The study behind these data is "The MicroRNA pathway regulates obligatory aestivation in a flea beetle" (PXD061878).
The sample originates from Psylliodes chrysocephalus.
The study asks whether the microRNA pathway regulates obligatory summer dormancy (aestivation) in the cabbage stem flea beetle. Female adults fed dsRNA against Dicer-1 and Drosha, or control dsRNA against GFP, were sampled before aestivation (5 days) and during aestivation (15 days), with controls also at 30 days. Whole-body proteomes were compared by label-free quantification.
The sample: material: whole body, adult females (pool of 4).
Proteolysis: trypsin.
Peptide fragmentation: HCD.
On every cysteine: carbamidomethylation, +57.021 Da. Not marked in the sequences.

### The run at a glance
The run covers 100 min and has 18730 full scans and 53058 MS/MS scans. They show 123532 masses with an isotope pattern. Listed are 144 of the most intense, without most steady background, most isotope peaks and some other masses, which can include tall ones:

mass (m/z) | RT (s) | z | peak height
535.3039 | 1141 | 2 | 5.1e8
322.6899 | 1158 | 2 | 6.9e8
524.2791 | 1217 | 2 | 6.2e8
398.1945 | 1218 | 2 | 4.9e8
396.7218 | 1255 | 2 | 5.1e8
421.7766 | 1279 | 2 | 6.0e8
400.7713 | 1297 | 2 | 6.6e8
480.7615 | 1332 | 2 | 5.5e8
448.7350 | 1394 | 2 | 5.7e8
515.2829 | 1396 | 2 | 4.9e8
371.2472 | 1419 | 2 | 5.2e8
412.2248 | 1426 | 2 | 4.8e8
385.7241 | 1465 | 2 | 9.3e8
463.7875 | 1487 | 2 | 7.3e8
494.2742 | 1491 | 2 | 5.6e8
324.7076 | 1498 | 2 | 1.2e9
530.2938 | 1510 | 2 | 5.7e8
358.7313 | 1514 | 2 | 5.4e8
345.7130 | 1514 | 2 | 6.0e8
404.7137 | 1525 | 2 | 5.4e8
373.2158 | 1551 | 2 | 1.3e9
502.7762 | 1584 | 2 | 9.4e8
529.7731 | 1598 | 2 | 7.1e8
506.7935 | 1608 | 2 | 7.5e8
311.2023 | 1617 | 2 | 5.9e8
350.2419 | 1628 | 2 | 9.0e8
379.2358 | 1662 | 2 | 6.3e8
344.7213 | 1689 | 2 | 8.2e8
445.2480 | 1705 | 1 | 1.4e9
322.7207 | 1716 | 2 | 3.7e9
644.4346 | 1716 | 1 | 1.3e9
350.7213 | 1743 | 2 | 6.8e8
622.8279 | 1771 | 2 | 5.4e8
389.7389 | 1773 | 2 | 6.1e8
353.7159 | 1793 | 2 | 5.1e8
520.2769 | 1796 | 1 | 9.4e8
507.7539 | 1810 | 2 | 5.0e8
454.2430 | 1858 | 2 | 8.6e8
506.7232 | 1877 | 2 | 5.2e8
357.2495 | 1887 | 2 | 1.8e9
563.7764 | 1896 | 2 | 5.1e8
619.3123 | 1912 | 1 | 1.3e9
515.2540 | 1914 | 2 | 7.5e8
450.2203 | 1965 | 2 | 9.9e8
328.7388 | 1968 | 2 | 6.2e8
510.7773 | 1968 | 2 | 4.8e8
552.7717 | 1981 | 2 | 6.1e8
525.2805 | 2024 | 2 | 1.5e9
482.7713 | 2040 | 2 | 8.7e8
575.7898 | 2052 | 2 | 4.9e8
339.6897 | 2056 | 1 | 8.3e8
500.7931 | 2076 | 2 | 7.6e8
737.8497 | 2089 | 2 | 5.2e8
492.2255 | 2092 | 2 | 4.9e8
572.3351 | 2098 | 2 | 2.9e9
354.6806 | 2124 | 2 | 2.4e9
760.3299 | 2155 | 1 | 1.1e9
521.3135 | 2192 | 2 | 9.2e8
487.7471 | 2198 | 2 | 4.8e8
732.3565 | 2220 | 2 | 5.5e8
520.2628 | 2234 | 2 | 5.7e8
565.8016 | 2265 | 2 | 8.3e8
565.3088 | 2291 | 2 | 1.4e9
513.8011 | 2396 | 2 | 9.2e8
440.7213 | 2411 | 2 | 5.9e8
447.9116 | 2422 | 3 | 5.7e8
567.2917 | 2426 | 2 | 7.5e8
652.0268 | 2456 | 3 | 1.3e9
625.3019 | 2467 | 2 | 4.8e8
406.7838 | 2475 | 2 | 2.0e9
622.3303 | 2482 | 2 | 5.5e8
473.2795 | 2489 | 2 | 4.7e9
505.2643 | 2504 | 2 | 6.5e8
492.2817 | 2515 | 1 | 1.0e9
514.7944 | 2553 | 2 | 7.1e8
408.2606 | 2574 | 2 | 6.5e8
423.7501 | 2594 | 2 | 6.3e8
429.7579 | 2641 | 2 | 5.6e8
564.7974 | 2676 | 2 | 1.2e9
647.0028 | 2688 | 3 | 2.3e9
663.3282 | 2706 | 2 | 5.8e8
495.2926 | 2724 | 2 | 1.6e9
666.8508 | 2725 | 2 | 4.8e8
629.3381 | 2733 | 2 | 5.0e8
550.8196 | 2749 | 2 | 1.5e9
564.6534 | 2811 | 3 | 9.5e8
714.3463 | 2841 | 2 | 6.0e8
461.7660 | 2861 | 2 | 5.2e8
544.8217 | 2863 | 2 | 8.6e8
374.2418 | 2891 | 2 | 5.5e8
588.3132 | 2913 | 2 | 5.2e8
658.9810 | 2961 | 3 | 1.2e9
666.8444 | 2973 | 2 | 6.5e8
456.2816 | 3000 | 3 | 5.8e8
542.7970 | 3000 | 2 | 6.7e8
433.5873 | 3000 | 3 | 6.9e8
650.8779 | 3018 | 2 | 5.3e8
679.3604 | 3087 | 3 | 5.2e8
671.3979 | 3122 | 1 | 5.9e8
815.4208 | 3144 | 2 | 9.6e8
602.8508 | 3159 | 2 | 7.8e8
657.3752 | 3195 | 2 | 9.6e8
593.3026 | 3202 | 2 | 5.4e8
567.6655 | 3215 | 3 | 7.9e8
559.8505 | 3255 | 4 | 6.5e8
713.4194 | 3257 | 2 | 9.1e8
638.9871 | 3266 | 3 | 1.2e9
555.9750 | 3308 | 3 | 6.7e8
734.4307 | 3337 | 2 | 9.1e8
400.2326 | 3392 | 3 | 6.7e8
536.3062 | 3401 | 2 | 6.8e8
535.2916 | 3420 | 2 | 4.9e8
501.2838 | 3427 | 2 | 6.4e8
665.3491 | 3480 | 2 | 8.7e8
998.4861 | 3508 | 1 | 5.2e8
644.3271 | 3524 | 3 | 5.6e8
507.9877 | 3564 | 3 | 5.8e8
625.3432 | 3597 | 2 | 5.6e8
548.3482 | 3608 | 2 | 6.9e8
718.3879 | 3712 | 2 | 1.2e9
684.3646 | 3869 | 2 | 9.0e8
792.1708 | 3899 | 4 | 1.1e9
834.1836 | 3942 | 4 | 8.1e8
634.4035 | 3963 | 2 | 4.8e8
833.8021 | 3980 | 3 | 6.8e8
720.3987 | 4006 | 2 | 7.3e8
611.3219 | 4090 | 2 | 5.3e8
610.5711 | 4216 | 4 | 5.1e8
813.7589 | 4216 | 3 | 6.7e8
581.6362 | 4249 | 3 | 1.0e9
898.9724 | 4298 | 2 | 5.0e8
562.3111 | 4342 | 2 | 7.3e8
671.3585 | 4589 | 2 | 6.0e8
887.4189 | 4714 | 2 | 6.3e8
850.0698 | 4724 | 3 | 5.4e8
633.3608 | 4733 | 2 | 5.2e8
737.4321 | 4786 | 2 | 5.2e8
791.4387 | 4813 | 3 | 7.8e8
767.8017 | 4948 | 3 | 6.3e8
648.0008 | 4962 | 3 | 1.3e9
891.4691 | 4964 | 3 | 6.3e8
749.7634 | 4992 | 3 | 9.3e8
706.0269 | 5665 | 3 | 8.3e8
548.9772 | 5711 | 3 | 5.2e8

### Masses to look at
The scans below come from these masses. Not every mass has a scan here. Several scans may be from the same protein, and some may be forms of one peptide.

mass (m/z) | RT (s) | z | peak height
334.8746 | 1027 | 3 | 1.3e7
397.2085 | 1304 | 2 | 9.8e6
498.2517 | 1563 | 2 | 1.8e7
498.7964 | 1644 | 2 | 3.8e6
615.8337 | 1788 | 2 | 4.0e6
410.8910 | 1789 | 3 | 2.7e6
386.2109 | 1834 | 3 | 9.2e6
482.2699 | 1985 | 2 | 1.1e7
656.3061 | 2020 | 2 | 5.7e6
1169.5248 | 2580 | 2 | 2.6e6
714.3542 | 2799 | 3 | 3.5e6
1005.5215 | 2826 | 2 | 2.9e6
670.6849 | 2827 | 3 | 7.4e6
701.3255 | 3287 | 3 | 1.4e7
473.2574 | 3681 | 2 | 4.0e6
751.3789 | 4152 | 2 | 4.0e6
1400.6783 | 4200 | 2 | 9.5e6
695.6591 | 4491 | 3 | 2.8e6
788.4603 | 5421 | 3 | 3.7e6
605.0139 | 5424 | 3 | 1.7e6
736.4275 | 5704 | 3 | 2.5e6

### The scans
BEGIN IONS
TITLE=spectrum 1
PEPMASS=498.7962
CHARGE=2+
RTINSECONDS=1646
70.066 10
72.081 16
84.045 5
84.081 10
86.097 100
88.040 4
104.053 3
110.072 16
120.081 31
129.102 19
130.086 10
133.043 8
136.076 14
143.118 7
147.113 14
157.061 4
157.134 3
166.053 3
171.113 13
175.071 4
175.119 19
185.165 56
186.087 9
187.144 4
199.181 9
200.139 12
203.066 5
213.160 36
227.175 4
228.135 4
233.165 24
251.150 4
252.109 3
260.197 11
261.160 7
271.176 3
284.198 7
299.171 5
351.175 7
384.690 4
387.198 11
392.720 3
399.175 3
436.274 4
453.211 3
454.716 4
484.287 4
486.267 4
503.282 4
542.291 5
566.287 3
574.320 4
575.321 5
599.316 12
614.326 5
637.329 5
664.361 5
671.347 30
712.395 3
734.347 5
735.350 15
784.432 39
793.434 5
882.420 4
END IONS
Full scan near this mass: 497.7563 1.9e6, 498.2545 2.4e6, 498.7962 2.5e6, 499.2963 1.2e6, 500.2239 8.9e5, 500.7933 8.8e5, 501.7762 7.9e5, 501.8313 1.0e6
Fragment ions:
* 175.119 = y1
* 387.198 = y3
* 486.267 = y4
* 614.326 = y5
* 671.347 = y6
* 784.432 = y7
* 392.720 = y7(2+)
* 213.160 = b2
* 185.165 = a2
* 143.118 = internal IG-28
* 171.113 = internal IG
* 186.087 = internal GQ
* 199.181 = internal II-28
* 200.139 = internal QV-28
* 227.175 = internal II
* 228.135 = internal QV
* 284.198 = internal IIG
* 299.171 = internal IGQ
* 70.066 = Imm-P
* 72.081 = Imm-V
* 84.045 = Imm-Q-17
* 86.097 = Imm-L/I
* 88.040 = Imm-D
Putative peptide: VIIGQVPDR (prob. 99%)

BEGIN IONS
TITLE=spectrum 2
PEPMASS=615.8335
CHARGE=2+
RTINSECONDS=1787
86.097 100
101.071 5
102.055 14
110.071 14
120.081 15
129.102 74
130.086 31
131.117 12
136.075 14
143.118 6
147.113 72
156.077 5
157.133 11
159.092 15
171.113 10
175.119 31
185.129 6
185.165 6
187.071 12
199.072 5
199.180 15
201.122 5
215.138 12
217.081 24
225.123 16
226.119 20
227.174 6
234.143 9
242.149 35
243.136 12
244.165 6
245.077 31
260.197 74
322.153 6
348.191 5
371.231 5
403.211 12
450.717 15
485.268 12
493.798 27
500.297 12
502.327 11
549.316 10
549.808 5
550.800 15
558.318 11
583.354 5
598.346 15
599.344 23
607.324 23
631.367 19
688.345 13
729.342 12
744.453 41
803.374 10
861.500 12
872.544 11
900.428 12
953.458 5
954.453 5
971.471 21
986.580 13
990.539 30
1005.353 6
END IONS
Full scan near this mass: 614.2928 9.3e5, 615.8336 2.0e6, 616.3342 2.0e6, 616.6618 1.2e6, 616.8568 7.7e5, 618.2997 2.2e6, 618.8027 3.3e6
Fragment ions:
* 147.113 = y1
* 260.197 = y2
* 502.327 = y4
* 631.367 = y5
* 744.453 = y6
* 872.544 = y7
* 986.580 = y8
* 493.798 = y8(2+)
* 558.318 = y9(2+)
* 245.077 = b2
* 729.342 = b6
* 971.471 = b8
* 129.102 = y1-18
* 130.086 = y1-17
* 371.231 = y3-18
* 549.316 = y9-18(2+)
* 549.808 = y9-17(2+)
* 953.458 = b8-18
* 217.081 = a2
* 607.324 = precursor-17(2+)
* 215.138 = internal LE-28
* 225.123 = internal LE-18
* 243.136 = internal LE
* 86.097 = Imm-L/I
* 102.055 = Imm-E
* 954.453 = b8-18 13C
Putative peptide: DENKLELEIK (prob. 99%)

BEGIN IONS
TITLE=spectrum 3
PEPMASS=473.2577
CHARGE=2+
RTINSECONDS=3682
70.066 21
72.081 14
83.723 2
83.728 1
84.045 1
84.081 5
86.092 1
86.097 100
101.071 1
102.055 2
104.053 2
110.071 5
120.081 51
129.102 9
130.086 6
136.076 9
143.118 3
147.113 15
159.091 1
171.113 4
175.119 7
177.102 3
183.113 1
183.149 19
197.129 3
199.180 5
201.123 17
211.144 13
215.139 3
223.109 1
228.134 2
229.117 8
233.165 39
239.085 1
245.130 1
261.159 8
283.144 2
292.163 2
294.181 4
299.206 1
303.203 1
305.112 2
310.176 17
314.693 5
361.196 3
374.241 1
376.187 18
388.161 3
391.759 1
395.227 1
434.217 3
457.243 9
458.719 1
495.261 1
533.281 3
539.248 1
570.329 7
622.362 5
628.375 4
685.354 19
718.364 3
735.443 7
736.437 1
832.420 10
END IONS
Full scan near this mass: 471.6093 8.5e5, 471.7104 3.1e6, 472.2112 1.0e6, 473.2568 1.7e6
Fragment ions:
* 147.113 = y1
* 310.176 = y2
* 457.243 = y3
* 570.329 = y4
* 685.354 = y5
* 832.420 = y6
* 261.159 = b2
* 376.187 = b3
* 129.102 = y1-18
* 130.086 = y1-17
* 292.163 = y2-18
* 233.165 = a2
* 201.123 = internal DL-28
* 229.117 = internal DL
* 539.248 = internal DLFY
* 84.081 = Imm-K-17
* 86.097 = Imm-L/I
* 120.081 = Imm-F
* 136.076 = Imm-Y
Putative peptide: LFDLFYK (prob. 99%)

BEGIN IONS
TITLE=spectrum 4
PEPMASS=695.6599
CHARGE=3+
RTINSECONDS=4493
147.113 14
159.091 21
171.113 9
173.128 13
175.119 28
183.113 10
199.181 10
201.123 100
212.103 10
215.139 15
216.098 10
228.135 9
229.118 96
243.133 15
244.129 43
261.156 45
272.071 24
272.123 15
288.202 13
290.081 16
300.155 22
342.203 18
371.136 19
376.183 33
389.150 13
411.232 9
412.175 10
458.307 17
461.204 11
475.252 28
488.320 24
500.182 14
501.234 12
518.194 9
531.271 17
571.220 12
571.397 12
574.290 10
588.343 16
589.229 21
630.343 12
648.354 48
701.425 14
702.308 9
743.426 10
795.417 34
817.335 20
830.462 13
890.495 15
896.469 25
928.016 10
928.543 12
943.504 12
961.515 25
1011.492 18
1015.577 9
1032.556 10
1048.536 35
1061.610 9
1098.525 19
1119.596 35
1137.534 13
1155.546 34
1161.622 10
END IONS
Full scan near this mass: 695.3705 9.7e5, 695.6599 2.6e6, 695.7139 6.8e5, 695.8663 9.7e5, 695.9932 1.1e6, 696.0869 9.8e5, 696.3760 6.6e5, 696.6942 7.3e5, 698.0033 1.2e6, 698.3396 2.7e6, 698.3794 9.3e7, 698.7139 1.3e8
Fragment ions: nothing assigned
Putative peptide: unidentified

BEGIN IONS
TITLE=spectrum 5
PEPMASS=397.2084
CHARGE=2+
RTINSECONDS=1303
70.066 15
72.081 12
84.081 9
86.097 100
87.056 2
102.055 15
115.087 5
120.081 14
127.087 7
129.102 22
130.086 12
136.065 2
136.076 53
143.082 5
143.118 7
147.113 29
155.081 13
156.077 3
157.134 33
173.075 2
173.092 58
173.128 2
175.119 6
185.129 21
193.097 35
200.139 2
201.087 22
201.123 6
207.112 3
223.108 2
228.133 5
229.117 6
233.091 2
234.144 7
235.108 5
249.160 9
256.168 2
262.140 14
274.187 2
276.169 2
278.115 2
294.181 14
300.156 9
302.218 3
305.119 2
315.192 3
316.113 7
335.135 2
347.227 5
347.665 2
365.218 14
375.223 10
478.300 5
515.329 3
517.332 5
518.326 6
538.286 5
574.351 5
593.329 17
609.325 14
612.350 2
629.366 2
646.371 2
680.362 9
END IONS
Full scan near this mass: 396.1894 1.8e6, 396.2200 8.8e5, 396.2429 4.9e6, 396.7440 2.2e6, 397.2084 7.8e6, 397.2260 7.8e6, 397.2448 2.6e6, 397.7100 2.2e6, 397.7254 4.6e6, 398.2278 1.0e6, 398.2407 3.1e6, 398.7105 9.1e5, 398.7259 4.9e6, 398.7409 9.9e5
Fragment ions:
* 147.113 = y1
* 294.181 = y2
* 365.218 = y3
* 478.300 = y4
* 593.329 = y5
* 201.087 = b2
* 316.113 = b3
* 129.102 = y1-18
* 130.086 = y1-17
* 276.169 = y2-18
* 173.092 = a2
* 157.134 = internal IA-28
* 185.129 = internal IA
* 201.123 = internal DI-28
* 229.117 = internal DI
* 300.156 = internal DIA
* 84.081 = Imm-K-17
* 86.097 = Imm-L/I
* 102.055 = Imm-E
* 120.081 = Imm-F
Putative peptide: AEDIAFK (prob. 99%)

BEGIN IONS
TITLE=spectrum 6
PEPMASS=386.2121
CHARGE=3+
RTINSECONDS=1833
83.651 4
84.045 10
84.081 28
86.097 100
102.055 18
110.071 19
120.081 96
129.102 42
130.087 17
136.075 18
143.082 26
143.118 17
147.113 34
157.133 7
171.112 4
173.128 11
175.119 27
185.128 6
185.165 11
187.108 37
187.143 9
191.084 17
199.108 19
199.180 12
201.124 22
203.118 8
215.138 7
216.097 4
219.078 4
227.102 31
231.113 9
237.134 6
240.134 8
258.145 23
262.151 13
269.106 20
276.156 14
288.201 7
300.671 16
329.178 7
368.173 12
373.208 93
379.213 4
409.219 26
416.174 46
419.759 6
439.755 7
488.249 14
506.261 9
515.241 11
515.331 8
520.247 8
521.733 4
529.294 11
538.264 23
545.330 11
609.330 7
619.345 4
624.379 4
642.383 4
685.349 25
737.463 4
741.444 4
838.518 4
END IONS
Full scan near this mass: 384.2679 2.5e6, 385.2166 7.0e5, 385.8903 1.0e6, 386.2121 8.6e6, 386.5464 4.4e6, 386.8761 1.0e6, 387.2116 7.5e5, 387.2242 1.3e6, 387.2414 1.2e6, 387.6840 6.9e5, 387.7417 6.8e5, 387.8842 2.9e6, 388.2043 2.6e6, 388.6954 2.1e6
Fragment ions:
* 147.113 = y1
* 276.156 = y2
* 373.208 = y3
* 187.108 = y3(2+)
* 529.294 = y5
* 642.383 = y6
* 741.444 = y7
* 439.755 = y8(2+)
* 416.174 = b3
* 515.241 = b4
* 685.349 = b6
* 129.102 = y1-18
* 130.087 = y1-17
* 258.145 = y2-18
* 624.379 = y6-18
* 143.118 = internal LG-28
* 171.112 = internal LG
* 199.108 = internal PE-28
* 227.102 = internal PE
* 237.134 = internal HV
* 269.106 = internal MH
* 368.173 = internal MHV
* 84.045 = Imm-E-18
* 84.081 = Imm-K-17
* 86.097 = Imm-L/I
* 102.055 = Imm-E
* 110.071 = Imm-H
* 120.081 = Imm-F
Putative peptide: FMHVLGVPEK (prob. 99%)

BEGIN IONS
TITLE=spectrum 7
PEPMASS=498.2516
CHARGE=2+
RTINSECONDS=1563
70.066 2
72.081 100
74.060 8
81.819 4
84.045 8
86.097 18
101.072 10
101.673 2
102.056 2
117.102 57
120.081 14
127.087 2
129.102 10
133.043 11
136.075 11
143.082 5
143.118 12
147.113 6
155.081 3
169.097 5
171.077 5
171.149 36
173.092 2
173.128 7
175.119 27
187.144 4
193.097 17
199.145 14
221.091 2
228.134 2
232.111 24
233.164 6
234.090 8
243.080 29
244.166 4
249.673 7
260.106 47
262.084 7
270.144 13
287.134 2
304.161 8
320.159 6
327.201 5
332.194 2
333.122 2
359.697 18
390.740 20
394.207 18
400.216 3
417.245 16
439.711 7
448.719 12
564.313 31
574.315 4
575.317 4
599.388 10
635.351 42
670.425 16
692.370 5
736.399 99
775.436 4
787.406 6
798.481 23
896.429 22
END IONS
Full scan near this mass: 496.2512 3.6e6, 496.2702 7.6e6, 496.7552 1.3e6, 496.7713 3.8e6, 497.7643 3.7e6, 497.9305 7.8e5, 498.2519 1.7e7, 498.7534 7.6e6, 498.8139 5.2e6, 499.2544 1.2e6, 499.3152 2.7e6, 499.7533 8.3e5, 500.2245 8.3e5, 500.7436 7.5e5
Fragment ions:
* 175.119 = y1
* 304.161 = y2
* 417.245 = y3
* 564.313 = y4
* 635.351 = y5
* 736.399 = y6
* 896.429 = y7
* 448.719 = y7(2+)
* 260.106 = b2
* 287.134 = y2-17
* 400.216 = y3-17
* 359.697 = y6-18(2+)
* 439.711 = y7-18(2+)
* 232.111 = a2
* 155.081 = internal TA-18
* 173.092 = internal TA
* 234.090 = internal CT-28
* 262.084 = internal CT
* 320.159 = internal TAF
* 332.194 = internal AFI
* 333.122 = internal CTA
* 72.081 = Imm-V
* 74.060 = Imm-T
* 84.045 = Imm-E-18
* 86.097 = Imm-L/I
* 102.056 = Imm-E
* 120.081 = Imm-F
* 133.043 = Imm-C(cam)
Putative peptide: VCTAFIER (prob. 99%)

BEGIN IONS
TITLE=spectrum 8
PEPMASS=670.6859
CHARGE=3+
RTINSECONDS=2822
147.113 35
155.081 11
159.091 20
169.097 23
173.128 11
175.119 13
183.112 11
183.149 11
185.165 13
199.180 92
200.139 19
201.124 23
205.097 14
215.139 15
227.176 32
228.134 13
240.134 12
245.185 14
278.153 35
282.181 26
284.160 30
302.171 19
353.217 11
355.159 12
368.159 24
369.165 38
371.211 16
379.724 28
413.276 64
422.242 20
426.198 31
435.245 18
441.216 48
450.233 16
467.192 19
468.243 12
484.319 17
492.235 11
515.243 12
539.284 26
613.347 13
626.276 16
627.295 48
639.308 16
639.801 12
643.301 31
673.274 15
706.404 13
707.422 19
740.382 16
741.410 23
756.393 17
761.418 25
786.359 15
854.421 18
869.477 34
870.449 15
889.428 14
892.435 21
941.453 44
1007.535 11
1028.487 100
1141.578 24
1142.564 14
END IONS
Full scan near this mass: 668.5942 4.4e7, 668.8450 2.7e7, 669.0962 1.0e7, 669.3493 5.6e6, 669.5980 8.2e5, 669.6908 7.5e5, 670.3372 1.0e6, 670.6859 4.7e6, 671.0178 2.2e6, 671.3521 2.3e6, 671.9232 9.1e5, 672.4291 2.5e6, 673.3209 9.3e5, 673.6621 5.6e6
Fragment ions:
* 147.113 = y1
* 278.153 = y2
* 441.216 = y3
* 627.295 = y4
* 740.382 = y5
* 854.421 = y6
* 941.453 = y7
* 1028.487 = y8
* 1141.578 = y9
* 892.435 = y14(2+)
* 227.176 = b2
* 484.319 = b4
* 613.347 = b5
* 741.410 = b6
* 371.211 = b6(2+)
* 869.477 = b7
* 435.245 = b7(2+)
* 199.180 = a2
* 173.128 = internal LS-28
* 183.112 = internal LS-18
* 200.139 = internal NL-28
* 201.124 = internal LS
* 228.134 = internal NL
* 515.243 = internal KEEQ
* 159.091 = Imm-W
Putative peptide: LIKEEQQLSSNLWYMK (prob. 99%)

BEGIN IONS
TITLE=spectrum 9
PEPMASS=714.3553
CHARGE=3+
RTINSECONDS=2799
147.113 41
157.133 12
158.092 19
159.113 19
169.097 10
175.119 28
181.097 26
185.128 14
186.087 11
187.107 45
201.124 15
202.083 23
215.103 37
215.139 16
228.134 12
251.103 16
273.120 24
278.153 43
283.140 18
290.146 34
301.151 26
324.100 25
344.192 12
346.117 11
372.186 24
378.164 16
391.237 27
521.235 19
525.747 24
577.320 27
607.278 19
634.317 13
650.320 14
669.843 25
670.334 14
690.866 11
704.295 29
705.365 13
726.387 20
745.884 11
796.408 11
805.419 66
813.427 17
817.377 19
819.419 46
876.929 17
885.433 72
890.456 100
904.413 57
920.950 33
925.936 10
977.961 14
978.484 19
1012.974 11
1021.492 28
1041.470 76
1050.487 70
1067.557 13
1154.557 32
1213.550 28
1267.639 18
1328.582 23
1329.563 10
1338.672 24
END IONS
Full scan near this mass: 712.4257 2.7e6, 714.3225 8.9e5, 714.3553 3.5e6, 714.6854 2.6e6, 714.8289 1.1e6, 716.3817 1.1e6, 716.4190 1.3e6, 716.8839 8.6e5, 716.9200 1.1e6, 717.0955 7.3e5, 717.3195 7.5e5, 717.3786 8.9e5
Fragment ions:
* 175.119 = y1
* 290.146 = y2
* 704.295 = y6
* 817.377 = y7
* 904.413 = y8
* 1041.470 = y9
* 521.235 = y9(2+)
* 1154.557 = y10
* 1267.639 = y11
* 634.317 = y11(2+)
* 1338.672 = y12
* 669.843 = y12(2+)
* 726.387 = y13(2+)
* 805.419 = y15(2+)
* 885.433 = y16(2+)
* 920.950 = y17(2+)
* 977.961 = y18(2+)
* 1021.492 = y19(2+)
* 187.107 = b2
* 301.151 = b3
* 372.186 = b4
* 158.092 = y1-17
* 273.120 = y2-17
* 251.103 = y4-18(2+)
* 796.408 = y15-18(2+)
* 876.929 = y16-17(2+)
* 1012.974 = y19-17(2+)
* 169.097 = b2-18
* 283.140 = b3-18
* 745.884 = b15-18(2+)
* 159.113 = a2
* 344.192 = a4
* 157.133 = internal IA-28
* 185.128 = internal IA
* 186.087 = internal NA
* 201.124 = internal SI
* 202.083 = internal SN
* 215.139 = internal TI
* 346.117 = internal NAC
Putative peptide: VSNACGTIALIHSIANNDDR (prob. 99%)
Apparently also in the isolation window: VDYCANQWLMK, 2+, precursor 714.32. Ions: y1 147.113, b2 215.103, y2 278.153, b3 378.164, y3 391.237, y4 577.320, y6 819.419, y7 890.456, y8 1050.487, y9 1213.550, y10 1328.582

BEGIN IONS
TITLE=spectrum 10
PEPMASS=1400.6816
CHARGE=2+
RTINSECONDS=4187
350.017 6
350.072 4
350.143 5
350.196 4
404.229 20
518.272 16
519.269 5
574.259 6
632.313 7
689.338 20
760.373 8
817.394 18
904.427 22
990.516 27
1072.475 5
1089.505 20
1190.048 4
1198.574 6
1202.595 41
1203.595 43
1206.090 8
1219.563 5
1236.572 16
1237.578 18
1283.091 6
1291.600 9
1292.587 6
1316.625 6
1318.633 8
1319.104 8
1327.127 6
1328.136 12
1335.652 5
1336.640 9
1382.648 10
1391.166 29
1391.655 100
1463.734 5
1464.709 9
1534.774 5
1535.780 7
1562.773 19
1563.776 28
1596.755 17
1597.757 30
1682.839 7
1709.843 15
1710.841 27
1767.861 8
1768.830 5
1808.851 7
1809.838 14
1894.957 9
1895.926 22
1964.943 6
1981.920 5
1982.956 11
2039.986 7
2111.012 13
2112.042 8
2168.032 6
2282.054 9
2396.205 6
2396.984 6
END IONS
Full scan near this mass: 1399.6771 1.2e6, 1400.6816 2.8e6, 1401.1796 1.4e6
Fragment ions: nothing assigned
Putative peptide: unknown

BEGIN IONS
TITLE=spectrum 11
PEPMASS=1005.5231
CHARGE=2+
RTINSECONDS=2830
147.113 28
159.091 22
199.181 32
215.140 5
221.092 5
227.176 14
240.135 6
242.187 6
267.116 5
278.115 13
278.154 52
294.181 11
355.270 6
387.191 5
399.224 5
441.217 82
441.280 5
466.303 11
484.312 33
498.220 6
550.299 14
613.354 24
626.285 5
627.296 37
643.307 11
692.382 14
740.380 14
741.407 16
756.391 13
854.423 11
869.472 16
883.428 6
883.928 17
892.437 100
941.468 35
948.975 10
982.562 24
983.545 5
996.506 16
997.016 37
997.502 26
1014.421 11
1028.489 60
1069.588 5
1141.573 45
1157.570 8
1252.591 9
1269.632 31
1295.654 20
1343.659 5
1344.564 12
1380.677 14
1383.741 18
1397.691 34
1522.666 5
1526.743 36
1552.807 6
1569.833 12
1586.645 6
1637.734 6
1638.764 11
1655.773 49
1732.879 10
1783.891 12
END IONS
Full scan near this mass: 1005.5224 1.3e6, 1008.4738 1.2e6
Same neutral mass as scan 8, in a different charge state and at about the same time. Recurring here: that scan's y2, y3, y4, y5, y6, y8, y9 and y14(2+).
Fragment ions:
* 147.113 = y1
* 278.154 = y2
* 441.217 = y3
* 627.296 = y4
* 740.380 = y5
* 854.423 = y6
* 1028.489 = y8
* 1141.573 = y9
* 1269.632 = y10
* 1397.691 = y11
* 1526.743 = y12
* 1655.773 = y13
* 892.437 = y14(2+)
* 948.975 = y15(2+)
* 227.176 = b2
* 355.270 = b3
* 484.312 = b4
* 613.354 = b5
* 741.407 = b6
* 869.472 = b7
* 982.562 = b8
* 1069.588 = b9
* 1383.741 = b12
* 692.382 = b12(2+)
* 1569.833 = b13
* 1732.879 = b14
* 1252.591 = y10-17
* 1380.677 = y11-17
* 1638.764 = y13-17
* 883.428 = y14-18(2+)
* 883.928 = y14-17(2+)
* 466.303 = b4-18
* 1552.807 = b13-17
* 199.181 = a2
* 996.506 = precursor-18(2+)
* 997.016 = precursor-17(2+)
* 242.187 = internal IK
* 387.191 = internal KEE
* 159.091 = Imm-W
Putative peptide: LIKEEQQLSSNLWYMK (prob. 99%)

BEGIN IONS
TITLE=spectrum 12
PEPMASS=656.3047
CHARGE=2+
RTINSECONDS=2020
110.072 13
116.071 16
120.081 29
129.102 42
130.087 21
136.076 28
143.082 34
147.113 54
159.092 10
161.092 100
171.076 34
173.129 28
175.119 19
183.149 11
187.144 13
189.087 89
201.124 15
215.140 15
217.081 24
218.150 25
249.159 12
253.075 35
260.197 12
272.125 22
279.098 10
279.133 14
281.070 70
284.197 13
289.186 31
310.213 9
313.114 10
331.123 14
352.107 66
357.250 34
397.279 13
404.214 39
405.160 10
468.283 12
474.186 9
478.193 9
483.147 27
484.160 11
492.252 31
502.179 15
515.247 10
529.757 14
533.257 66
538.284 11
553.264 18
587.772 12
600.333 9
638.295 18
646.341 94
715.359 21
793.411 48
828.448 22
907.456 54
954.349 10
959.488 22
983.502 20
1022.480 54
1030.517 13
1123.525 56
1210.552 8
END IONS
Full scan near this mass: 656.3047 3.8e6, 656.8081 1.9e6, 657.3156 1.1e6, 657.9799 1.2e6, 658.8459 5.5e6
Fragment ions:
* 147.113 = y1
* 218.150 = y2
* 289.186 = y3
* 404.214 = y4
* 533.257 = y5
* 646.341 = y6
* 793.411 = y7
* 907.456 = y8
* 1022.480 = y9
* 1123.525 = y10
* 1210.552 = y11
* 189.087 = b2
* 405.160 = b4
* 129.102 = y1-18
* 130.087 = y1-17
* 201.124 = y2-17
* 515.247 = y5-18
* 553.264 = y10-18(2+)
* 171.076 = b2-18
* 272.125 = b3-18
* 502.179 = b5-17
* 161.092 = a2
* 143.082 = internal AA
* 217.081 = internal TD
* 313.114 = internal TDN-18
* 331.123 = internal TDN
* 478.193 = internal TDNF
* 120.081 = Imm-F
Putative peptide: TSTDNFLEDAAK (prob. 99%)

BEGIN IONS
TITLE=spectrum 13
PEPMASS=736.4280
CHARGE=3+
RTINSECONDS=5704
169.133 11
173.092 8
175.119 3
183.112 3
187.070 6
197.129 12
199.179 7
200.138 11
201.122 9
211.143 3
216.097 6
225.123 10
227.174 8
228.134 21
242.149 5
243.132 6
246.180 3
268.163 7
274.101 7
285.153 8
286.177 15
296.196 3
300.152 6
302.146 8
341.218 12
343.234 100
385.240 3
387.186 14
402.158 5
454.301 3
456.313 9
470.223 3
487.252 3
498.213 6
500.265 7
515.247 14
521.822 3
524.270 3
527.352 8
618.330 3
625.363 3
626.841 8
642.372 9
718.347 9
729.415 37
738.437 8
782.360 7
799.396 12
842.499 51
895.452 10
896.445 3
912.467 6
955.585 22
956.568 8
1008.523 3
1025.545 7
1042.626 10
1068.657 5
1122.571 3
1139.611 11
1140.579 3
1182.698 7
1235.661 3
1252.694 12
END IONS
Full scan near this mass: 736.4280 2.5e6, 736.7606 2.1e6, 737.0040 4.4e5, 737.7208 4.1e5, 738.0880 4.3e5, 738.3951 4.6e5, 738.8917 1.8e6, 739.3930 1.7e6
Fragment ions:
* 246.180 = y2
* 343.234 = y3
* 456.313 = y4
* 527.352 = y5
* 642.372 = y6
* 729.415 = y7
* 842.499 = y8
* 955.585 = y9
* 1068.657 = y10
* 1182.698 = y11
* 187.070 = b2
* 402.158 = b4
* 515.247 = b5
* 799.396 = b8
* 912.467 = b9
* 1025.545 = b10
* 1139.611 = b11
* 1252.694 = b12
* 625.363 = y6-17
* 498.213 = b5-17
* 782.360 = b8-17
* 895.452 = b9-17
* 1008.523 = b10-17
* 1122.571 = b11-17
* 1235.661 = b12-17
* 487.252 = a5
* 169.133 = internal PV-28
* 183.112 = internal LS-18
* 197.129 = internal PV
* 199.179 = internal LL-28
* 200.138 = internal NL-28
* 201.122 = internal LS
* 211.143 = internal IP
* 216.097 = internal TN
* 227.174 = internal LL
* 228.134 = internal NL
* 274.101 = internal SDA
* 285.153 = internal NLG
* 300.152 = internal DAI
* 341.218 = internal NLL
* 387.186 = internal LSDA
* 454.301 = internal NLLL
Putative peptide: ADTNLGNLLLNLILSDAIPVK (prob. 99%)

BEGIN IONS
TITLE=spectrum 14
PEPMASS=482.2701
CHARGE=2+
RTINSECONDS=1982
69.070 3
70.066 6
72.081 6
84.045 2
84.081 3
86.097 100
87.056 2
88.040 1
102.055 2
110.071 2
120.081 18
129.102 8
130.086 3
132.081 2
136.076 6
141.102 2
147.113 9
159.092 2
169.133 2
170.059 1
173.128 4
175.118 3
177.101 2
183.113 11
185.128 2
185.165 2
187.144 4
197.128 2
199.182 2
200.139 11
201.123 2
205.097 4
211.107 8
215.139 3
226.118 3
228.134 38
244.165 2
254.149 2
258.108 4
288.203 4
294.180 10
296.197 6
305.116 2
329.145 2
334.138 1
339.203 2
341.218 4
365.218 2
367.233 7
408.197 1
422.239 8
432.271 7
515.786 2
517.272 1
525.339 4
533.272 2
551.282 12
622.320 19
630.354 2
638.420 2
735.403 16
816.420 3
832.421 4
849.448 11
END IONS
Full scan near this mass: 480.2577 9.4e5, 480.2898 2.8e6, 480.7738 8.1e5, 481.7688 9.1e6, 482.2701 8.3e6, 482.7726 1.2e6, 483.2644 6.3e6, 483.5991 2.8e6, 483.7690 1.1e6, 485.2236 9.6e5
Fragment ions:
* 147.113 = y1
* 294.180 = y2
* 365.218 = y3
* 422.239 = y4
* 551.282 = y5
* 622.320 = y6
* 735.403 = y7
* 849.448 = y8
* 228.134 = b2
* 341.218 = b3
* 816.420 = b8
* 129.102 = y1-18
* 130.086 = y1-17
* 533.272 = y5-18
* 832.421 = y8-17
* 211.107 = b2-17
* 200.139 = a2
* 185.128 = internal LA
* 258.108 = internal AEG
* 329.145 = internal AEGA
* 84.045 = Imm-E-18
* 84.081 = Imm-K-17
* 86.097 = Imm-L/I
* 87.056 = Imm-N
* 102.055 = Imm-E
* 120.081 = Imm-F
Putative peptide: INLAEGAFK picked at isotope +1 (prob. 99%)

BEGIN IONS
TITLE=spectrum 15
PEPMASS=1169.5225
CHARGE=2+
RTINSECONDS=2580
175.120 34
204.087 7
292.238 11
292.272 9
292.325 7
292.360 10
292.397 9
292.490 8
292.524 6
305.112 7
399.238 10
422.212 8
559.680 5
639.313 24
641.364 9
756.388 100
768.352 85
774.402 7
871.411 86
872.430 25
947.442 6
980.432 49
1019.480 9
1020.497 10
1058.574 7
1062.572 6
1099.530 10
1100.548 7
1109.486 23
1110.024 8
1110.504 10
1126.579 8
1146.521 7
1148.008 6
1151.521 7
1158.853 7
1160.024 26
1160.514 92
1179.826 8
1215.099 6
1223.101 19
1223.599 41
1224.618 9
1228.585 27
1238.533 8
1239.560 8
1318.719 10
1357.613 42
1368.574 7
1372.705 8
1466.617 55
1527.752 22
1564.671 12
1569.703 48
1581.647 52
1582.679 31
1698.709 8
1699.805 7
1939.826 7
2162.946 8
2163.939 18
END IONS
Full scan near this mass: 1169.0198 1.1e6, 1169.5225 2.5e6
Fragment ions:
* 175.120 = y1
* 639.313 = y5
* 768.352 = y6
* 980.432 = y8
* 1109.486 = y9
* 1238.533 = y10
* 1466.617 = y12
* 1581.647 = y13
* 399.238 = b3
* 641.364 = b5
* 756.388 = b6
* 871.411 = b7
* 1099.530 = b9
* 1228.585 = b10
* 1357.613 = b11
* 1569.703 = b13
* 1698.709 = b14
* 2162.946 = b18
* 2163.939 = y18-17
* 1160.024 = precursor-18(2+)
* 1160.514 = precursor-17(2+)
Putative peptide: RLEIEDDVEEEPDETFSER picked at isotope +1 (prob. 99%)

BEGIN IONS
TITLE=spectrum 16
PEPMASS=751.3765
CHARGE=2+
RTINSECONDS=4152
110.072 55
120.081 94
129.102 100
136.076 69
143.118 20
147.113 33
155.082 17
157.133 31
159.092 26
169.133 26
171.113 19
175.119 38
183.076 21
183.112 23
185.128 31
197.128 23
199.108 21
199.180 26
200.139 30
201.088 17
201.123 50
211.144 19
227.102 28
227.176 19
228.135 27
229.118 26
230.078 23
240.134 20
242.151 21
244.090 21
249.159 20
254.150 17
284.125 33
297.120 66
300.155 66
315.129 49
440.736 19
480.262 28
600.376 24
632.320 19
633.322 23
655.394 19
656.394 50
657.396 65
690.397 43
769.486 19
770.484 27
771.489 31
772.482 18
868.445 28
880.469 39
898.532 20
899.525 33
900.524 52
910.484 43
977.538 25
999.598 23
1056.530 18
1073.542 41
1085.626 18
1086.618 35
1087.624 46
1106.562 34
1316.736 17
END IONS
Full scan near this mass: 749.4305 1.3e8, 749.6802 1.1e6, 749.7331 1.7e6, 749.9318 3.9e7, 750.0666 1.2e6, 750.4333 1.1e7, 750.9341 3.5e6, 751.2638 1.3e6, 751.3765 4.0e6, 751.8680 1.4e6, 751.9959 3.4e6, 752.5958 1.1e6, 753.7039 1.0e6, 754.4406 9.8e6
Fragment ions:
* 147.113 = y1
* 480.262 = y3
* 690.397 = y5
* 910.484 = y7
* 1073.542 = y8
* 201.088 = b2
* 315.129 = b3
* 129.102 = y1-18
* 1056.530 = y8-17
* 183.076 = b2-18
* 297.120 = b3-18
* 120.081 = Imm-F
* 136.076 = Imm-Y
* 159.092 = Imm-W
Putative peptide: EANLYGYPIWFK picked at isotope +1 (prob. 90%)

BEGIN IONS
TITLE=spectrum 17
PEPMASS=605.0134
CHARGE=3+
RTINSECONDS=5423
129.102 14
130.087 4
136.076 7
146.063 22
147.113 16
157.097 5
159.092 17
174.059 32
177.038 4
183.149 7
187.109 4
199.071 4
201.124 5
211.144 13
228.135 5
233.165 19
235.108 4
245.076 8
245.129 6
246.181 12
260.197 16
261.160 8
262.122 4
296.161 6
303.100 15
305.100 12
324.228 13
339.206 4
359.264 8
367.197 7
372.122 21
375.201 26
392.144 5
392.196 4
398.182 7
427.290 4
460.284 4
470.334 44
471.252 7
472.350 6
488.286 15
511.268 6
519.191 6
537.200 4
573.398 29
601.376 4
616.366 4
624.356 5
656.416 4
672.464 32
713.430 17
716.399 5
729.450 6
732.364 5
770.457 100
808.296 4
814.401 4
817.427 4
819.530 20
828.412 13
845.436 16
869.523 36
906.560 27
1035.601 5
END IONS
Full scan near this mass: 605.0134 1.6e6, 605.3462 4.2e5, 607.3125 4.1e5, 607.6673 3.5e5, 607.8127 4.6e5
Fragment ions:
* 147.113 = y1
* 260.197 = y2
* 470.334 = y4
* 656.416 = y5
* 713.430 = y6
* 770.457 = y7
* 869.523 = y8
* 261.160 = b2
* 375.201 = b3
* 488.286 = b4
* 601.376 = b5
* 716.399 = b6
* 845.436 = b7
* 129.102 = y1-18
* 130.087 = y1-17
* 828.412 = b7-17
* 233.165 = a2
* 157.097 = internal VG
* 183.149 = internal PI-28
* 211.144 = internal PI
* 228.135 = internal NL
* 245.076 = internal DE
* 324.228 = internal PIL
* 398.182 = internal GGWP
* 159.092 = Imm-W
Putative peptide: IFNLLDEVVGGWPILK (prob. 99%)

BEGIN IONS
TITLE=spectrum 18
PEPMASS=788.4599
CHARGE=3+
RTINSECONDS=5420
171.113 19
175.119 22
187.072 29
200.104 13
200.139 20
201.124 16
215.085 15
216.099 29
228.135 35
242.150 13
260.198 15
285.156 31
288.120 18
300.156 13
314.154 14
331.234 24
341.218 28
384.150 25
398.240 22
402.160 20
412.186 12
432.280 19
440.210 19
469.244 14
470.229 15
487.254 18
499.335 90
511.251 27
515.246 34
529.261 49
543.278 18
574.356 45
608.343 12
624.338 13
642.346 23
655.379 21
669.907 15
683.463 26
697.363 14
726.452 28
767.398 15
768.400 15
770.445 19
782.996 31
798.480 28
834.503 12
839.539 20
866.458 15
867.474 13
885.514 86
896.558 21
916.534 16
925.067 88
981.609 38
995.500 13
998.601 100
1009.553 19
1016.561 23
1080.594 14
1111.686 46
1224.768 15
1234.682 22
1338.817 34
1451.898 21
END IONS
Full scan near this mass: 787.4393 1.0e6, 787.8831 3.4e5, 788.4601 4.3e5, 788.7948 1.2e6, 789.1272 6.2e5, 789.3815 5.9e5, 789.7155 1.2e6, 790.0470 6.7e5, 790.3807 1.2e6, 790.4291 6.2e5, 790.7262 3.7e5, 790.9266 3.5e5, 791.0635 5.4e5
Against scan 13, this peptide measures about 156.10 Da heavier. Recurring here: scan 13's b2, b4 and b5. Shifted by that mass: scan 13's y3 to 499.335 (y4 here), y5 to 683.463 (y6 here), y6 to 798.480 (y7 here), y7 to 885.514 (y8 here), y8 to 998.601 (y9 here).
Fragment ions:
* 175.119 = y1
* 499.335 = y4
* 683.463 = y6
* 798.480 = y7
* 885.514 = y8
* 998.601 = y9
* 1111.686 = y10
* 1224.768 = y11
* 1338.817 = y12
* 669.907 = y12(2+)
* 1451.898 = y13
* 726.452 = y13(2+)
* 782.996 = y14(2+)
* 839.539 = y15(2+)
* 896.558 = y16(2+)
* 925.067 = y17(2+)
* 981.609 = y18(2+)
* 187.072 = b2
* 288.120 = b3
* 402.160 = b4
* 515.246 = b5
* 384.150 = b4-18
* 1234.682 = b12-18
* 487.254 = a5
* 171.113 = internal LG
* 200.139 = internal NL-28
* 201.124 = internal LS
* 216.099 = internal TN
* 228.135 = internal NL
* 285.156 = internal NLG
* 300.156 = internal DAI
* 341.218 = internal NLL
* 398.240 = internal LGNL
Putative peptide: ADTNLGNLLLNLILSDAIPVKR (prob. 99%)

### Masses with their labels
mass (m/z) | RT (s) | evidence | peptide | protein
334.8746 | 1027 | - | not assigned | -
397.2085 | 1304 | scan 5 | AEDIAFK | Ubiquitin carboxyl-terminal hydrolase (A0A9P0GJK8)
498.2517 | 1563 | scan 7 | VCTAFIER | Ubiquitin carboxyl-terminal hydrolase (A0A9P0GJK8)
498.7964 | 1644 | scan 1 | VIIGQVPDR | Protein FAM98A (A0A9P0G584)
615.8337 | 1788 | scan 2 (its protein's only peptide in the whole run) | DENKLELEIK | Uncharacterized protein (A0A9P0CJH3) (rests on one peptide)
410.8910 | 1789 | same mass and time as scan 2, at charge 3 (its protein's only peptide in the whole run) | DENKLELEIK | Uncharacterized protein (A0A9P0CJH3) (rests on one peptide)
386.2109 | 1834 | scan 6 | FMHVLGVPEK | Ubiquitin carboxyl-terminal hydrolase (A0A9P0GJK8)
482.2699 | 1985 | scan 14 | INLAEGAFK picked at isotope +1 | Ubiquitin carboxyl-terminal hydrolase (A0A9P0GJK8)
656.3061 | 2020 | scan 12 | TSTDNFLEDAAK | Ubiquitin carboxyl-terminal hydrolase (A0A9P0GJK8)
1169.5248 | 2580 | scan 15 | RLEIEDDVEEEPDETFSER picked at isotope +1 | Mitochondrial import receptor subunit TOM22 homolog (A0A9P0CDS4)
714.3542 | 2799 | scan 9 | VSNACGTIALIHSIANNDDR | Ubiquitin carboxyl-terminal hydrolase (A0A9P0GJK8)
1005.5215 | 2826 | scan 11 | LIKEEQQLSSNLWYMK | Ubiquitin carboxyl-terminal hydrolase (A0A9P0GJK8)
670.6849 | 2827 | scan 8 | LIKEEQQLSSNLWYMK | Ubiquitin carboxyl-terminal hydrolase (A0A9P0GJK8)
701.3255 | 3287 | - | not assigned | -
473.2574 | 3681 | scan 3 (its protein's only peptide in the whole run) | LFDLFYK | Sphingomyelin phosphodiesterase (A0A9P0GJL2) (rests on one peptide)
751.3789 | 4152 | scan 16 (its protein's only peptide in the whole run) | EANLYGYPIWFK picked at isotope +1 | Sphingomyelin phosphodiesterase (A0A9P0GJL2) (rests on one peptide)
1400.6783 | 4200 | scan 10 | not assigned | -
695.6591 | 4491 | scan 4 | not assigned | -
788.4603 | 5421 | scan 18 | ADTNLGNLLLNLILSDAIPVKR | RanBD1 domain-containing protein (A0A9P0CU66)
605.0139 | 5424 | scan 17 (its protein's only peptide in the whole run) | IFNLLDEVVGGWPILK | Uncharacterized protein (A0A9P0D0J7) (rests on one peptide)
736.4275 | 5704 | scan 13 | ADTNLGNLLLNLILSDAIPVK | RanBD1 domain-containing protein (A0A9P0CU66)

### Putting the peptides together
- Scans 3 and 16: 2 peptides of Sphingomyelin phosphodiesterase (PSYICH_LOCUS13961, A0A9P0GJL2). These scans cover residues 560-571 and 602-608 of its 692 residues.
- Scans 5, 6, 7, 8, 9, 11, 12 and 14: 7 peptides of Ubiquitin carboxyl-terminal hydrolase (PSYICH_LOCUS13794, A0A9P0GJK8). These scans cover residues 18-27, 72-87, 90-118, 139-145 and 197-216 of its 233 residues.
- Scans 13 and 18: 2 peptides of RanBD1 domain-containing protein (PSYICH_LOCUS5759, A0A9P0CU66). These scans cover residues 418-439 of its 484 residues.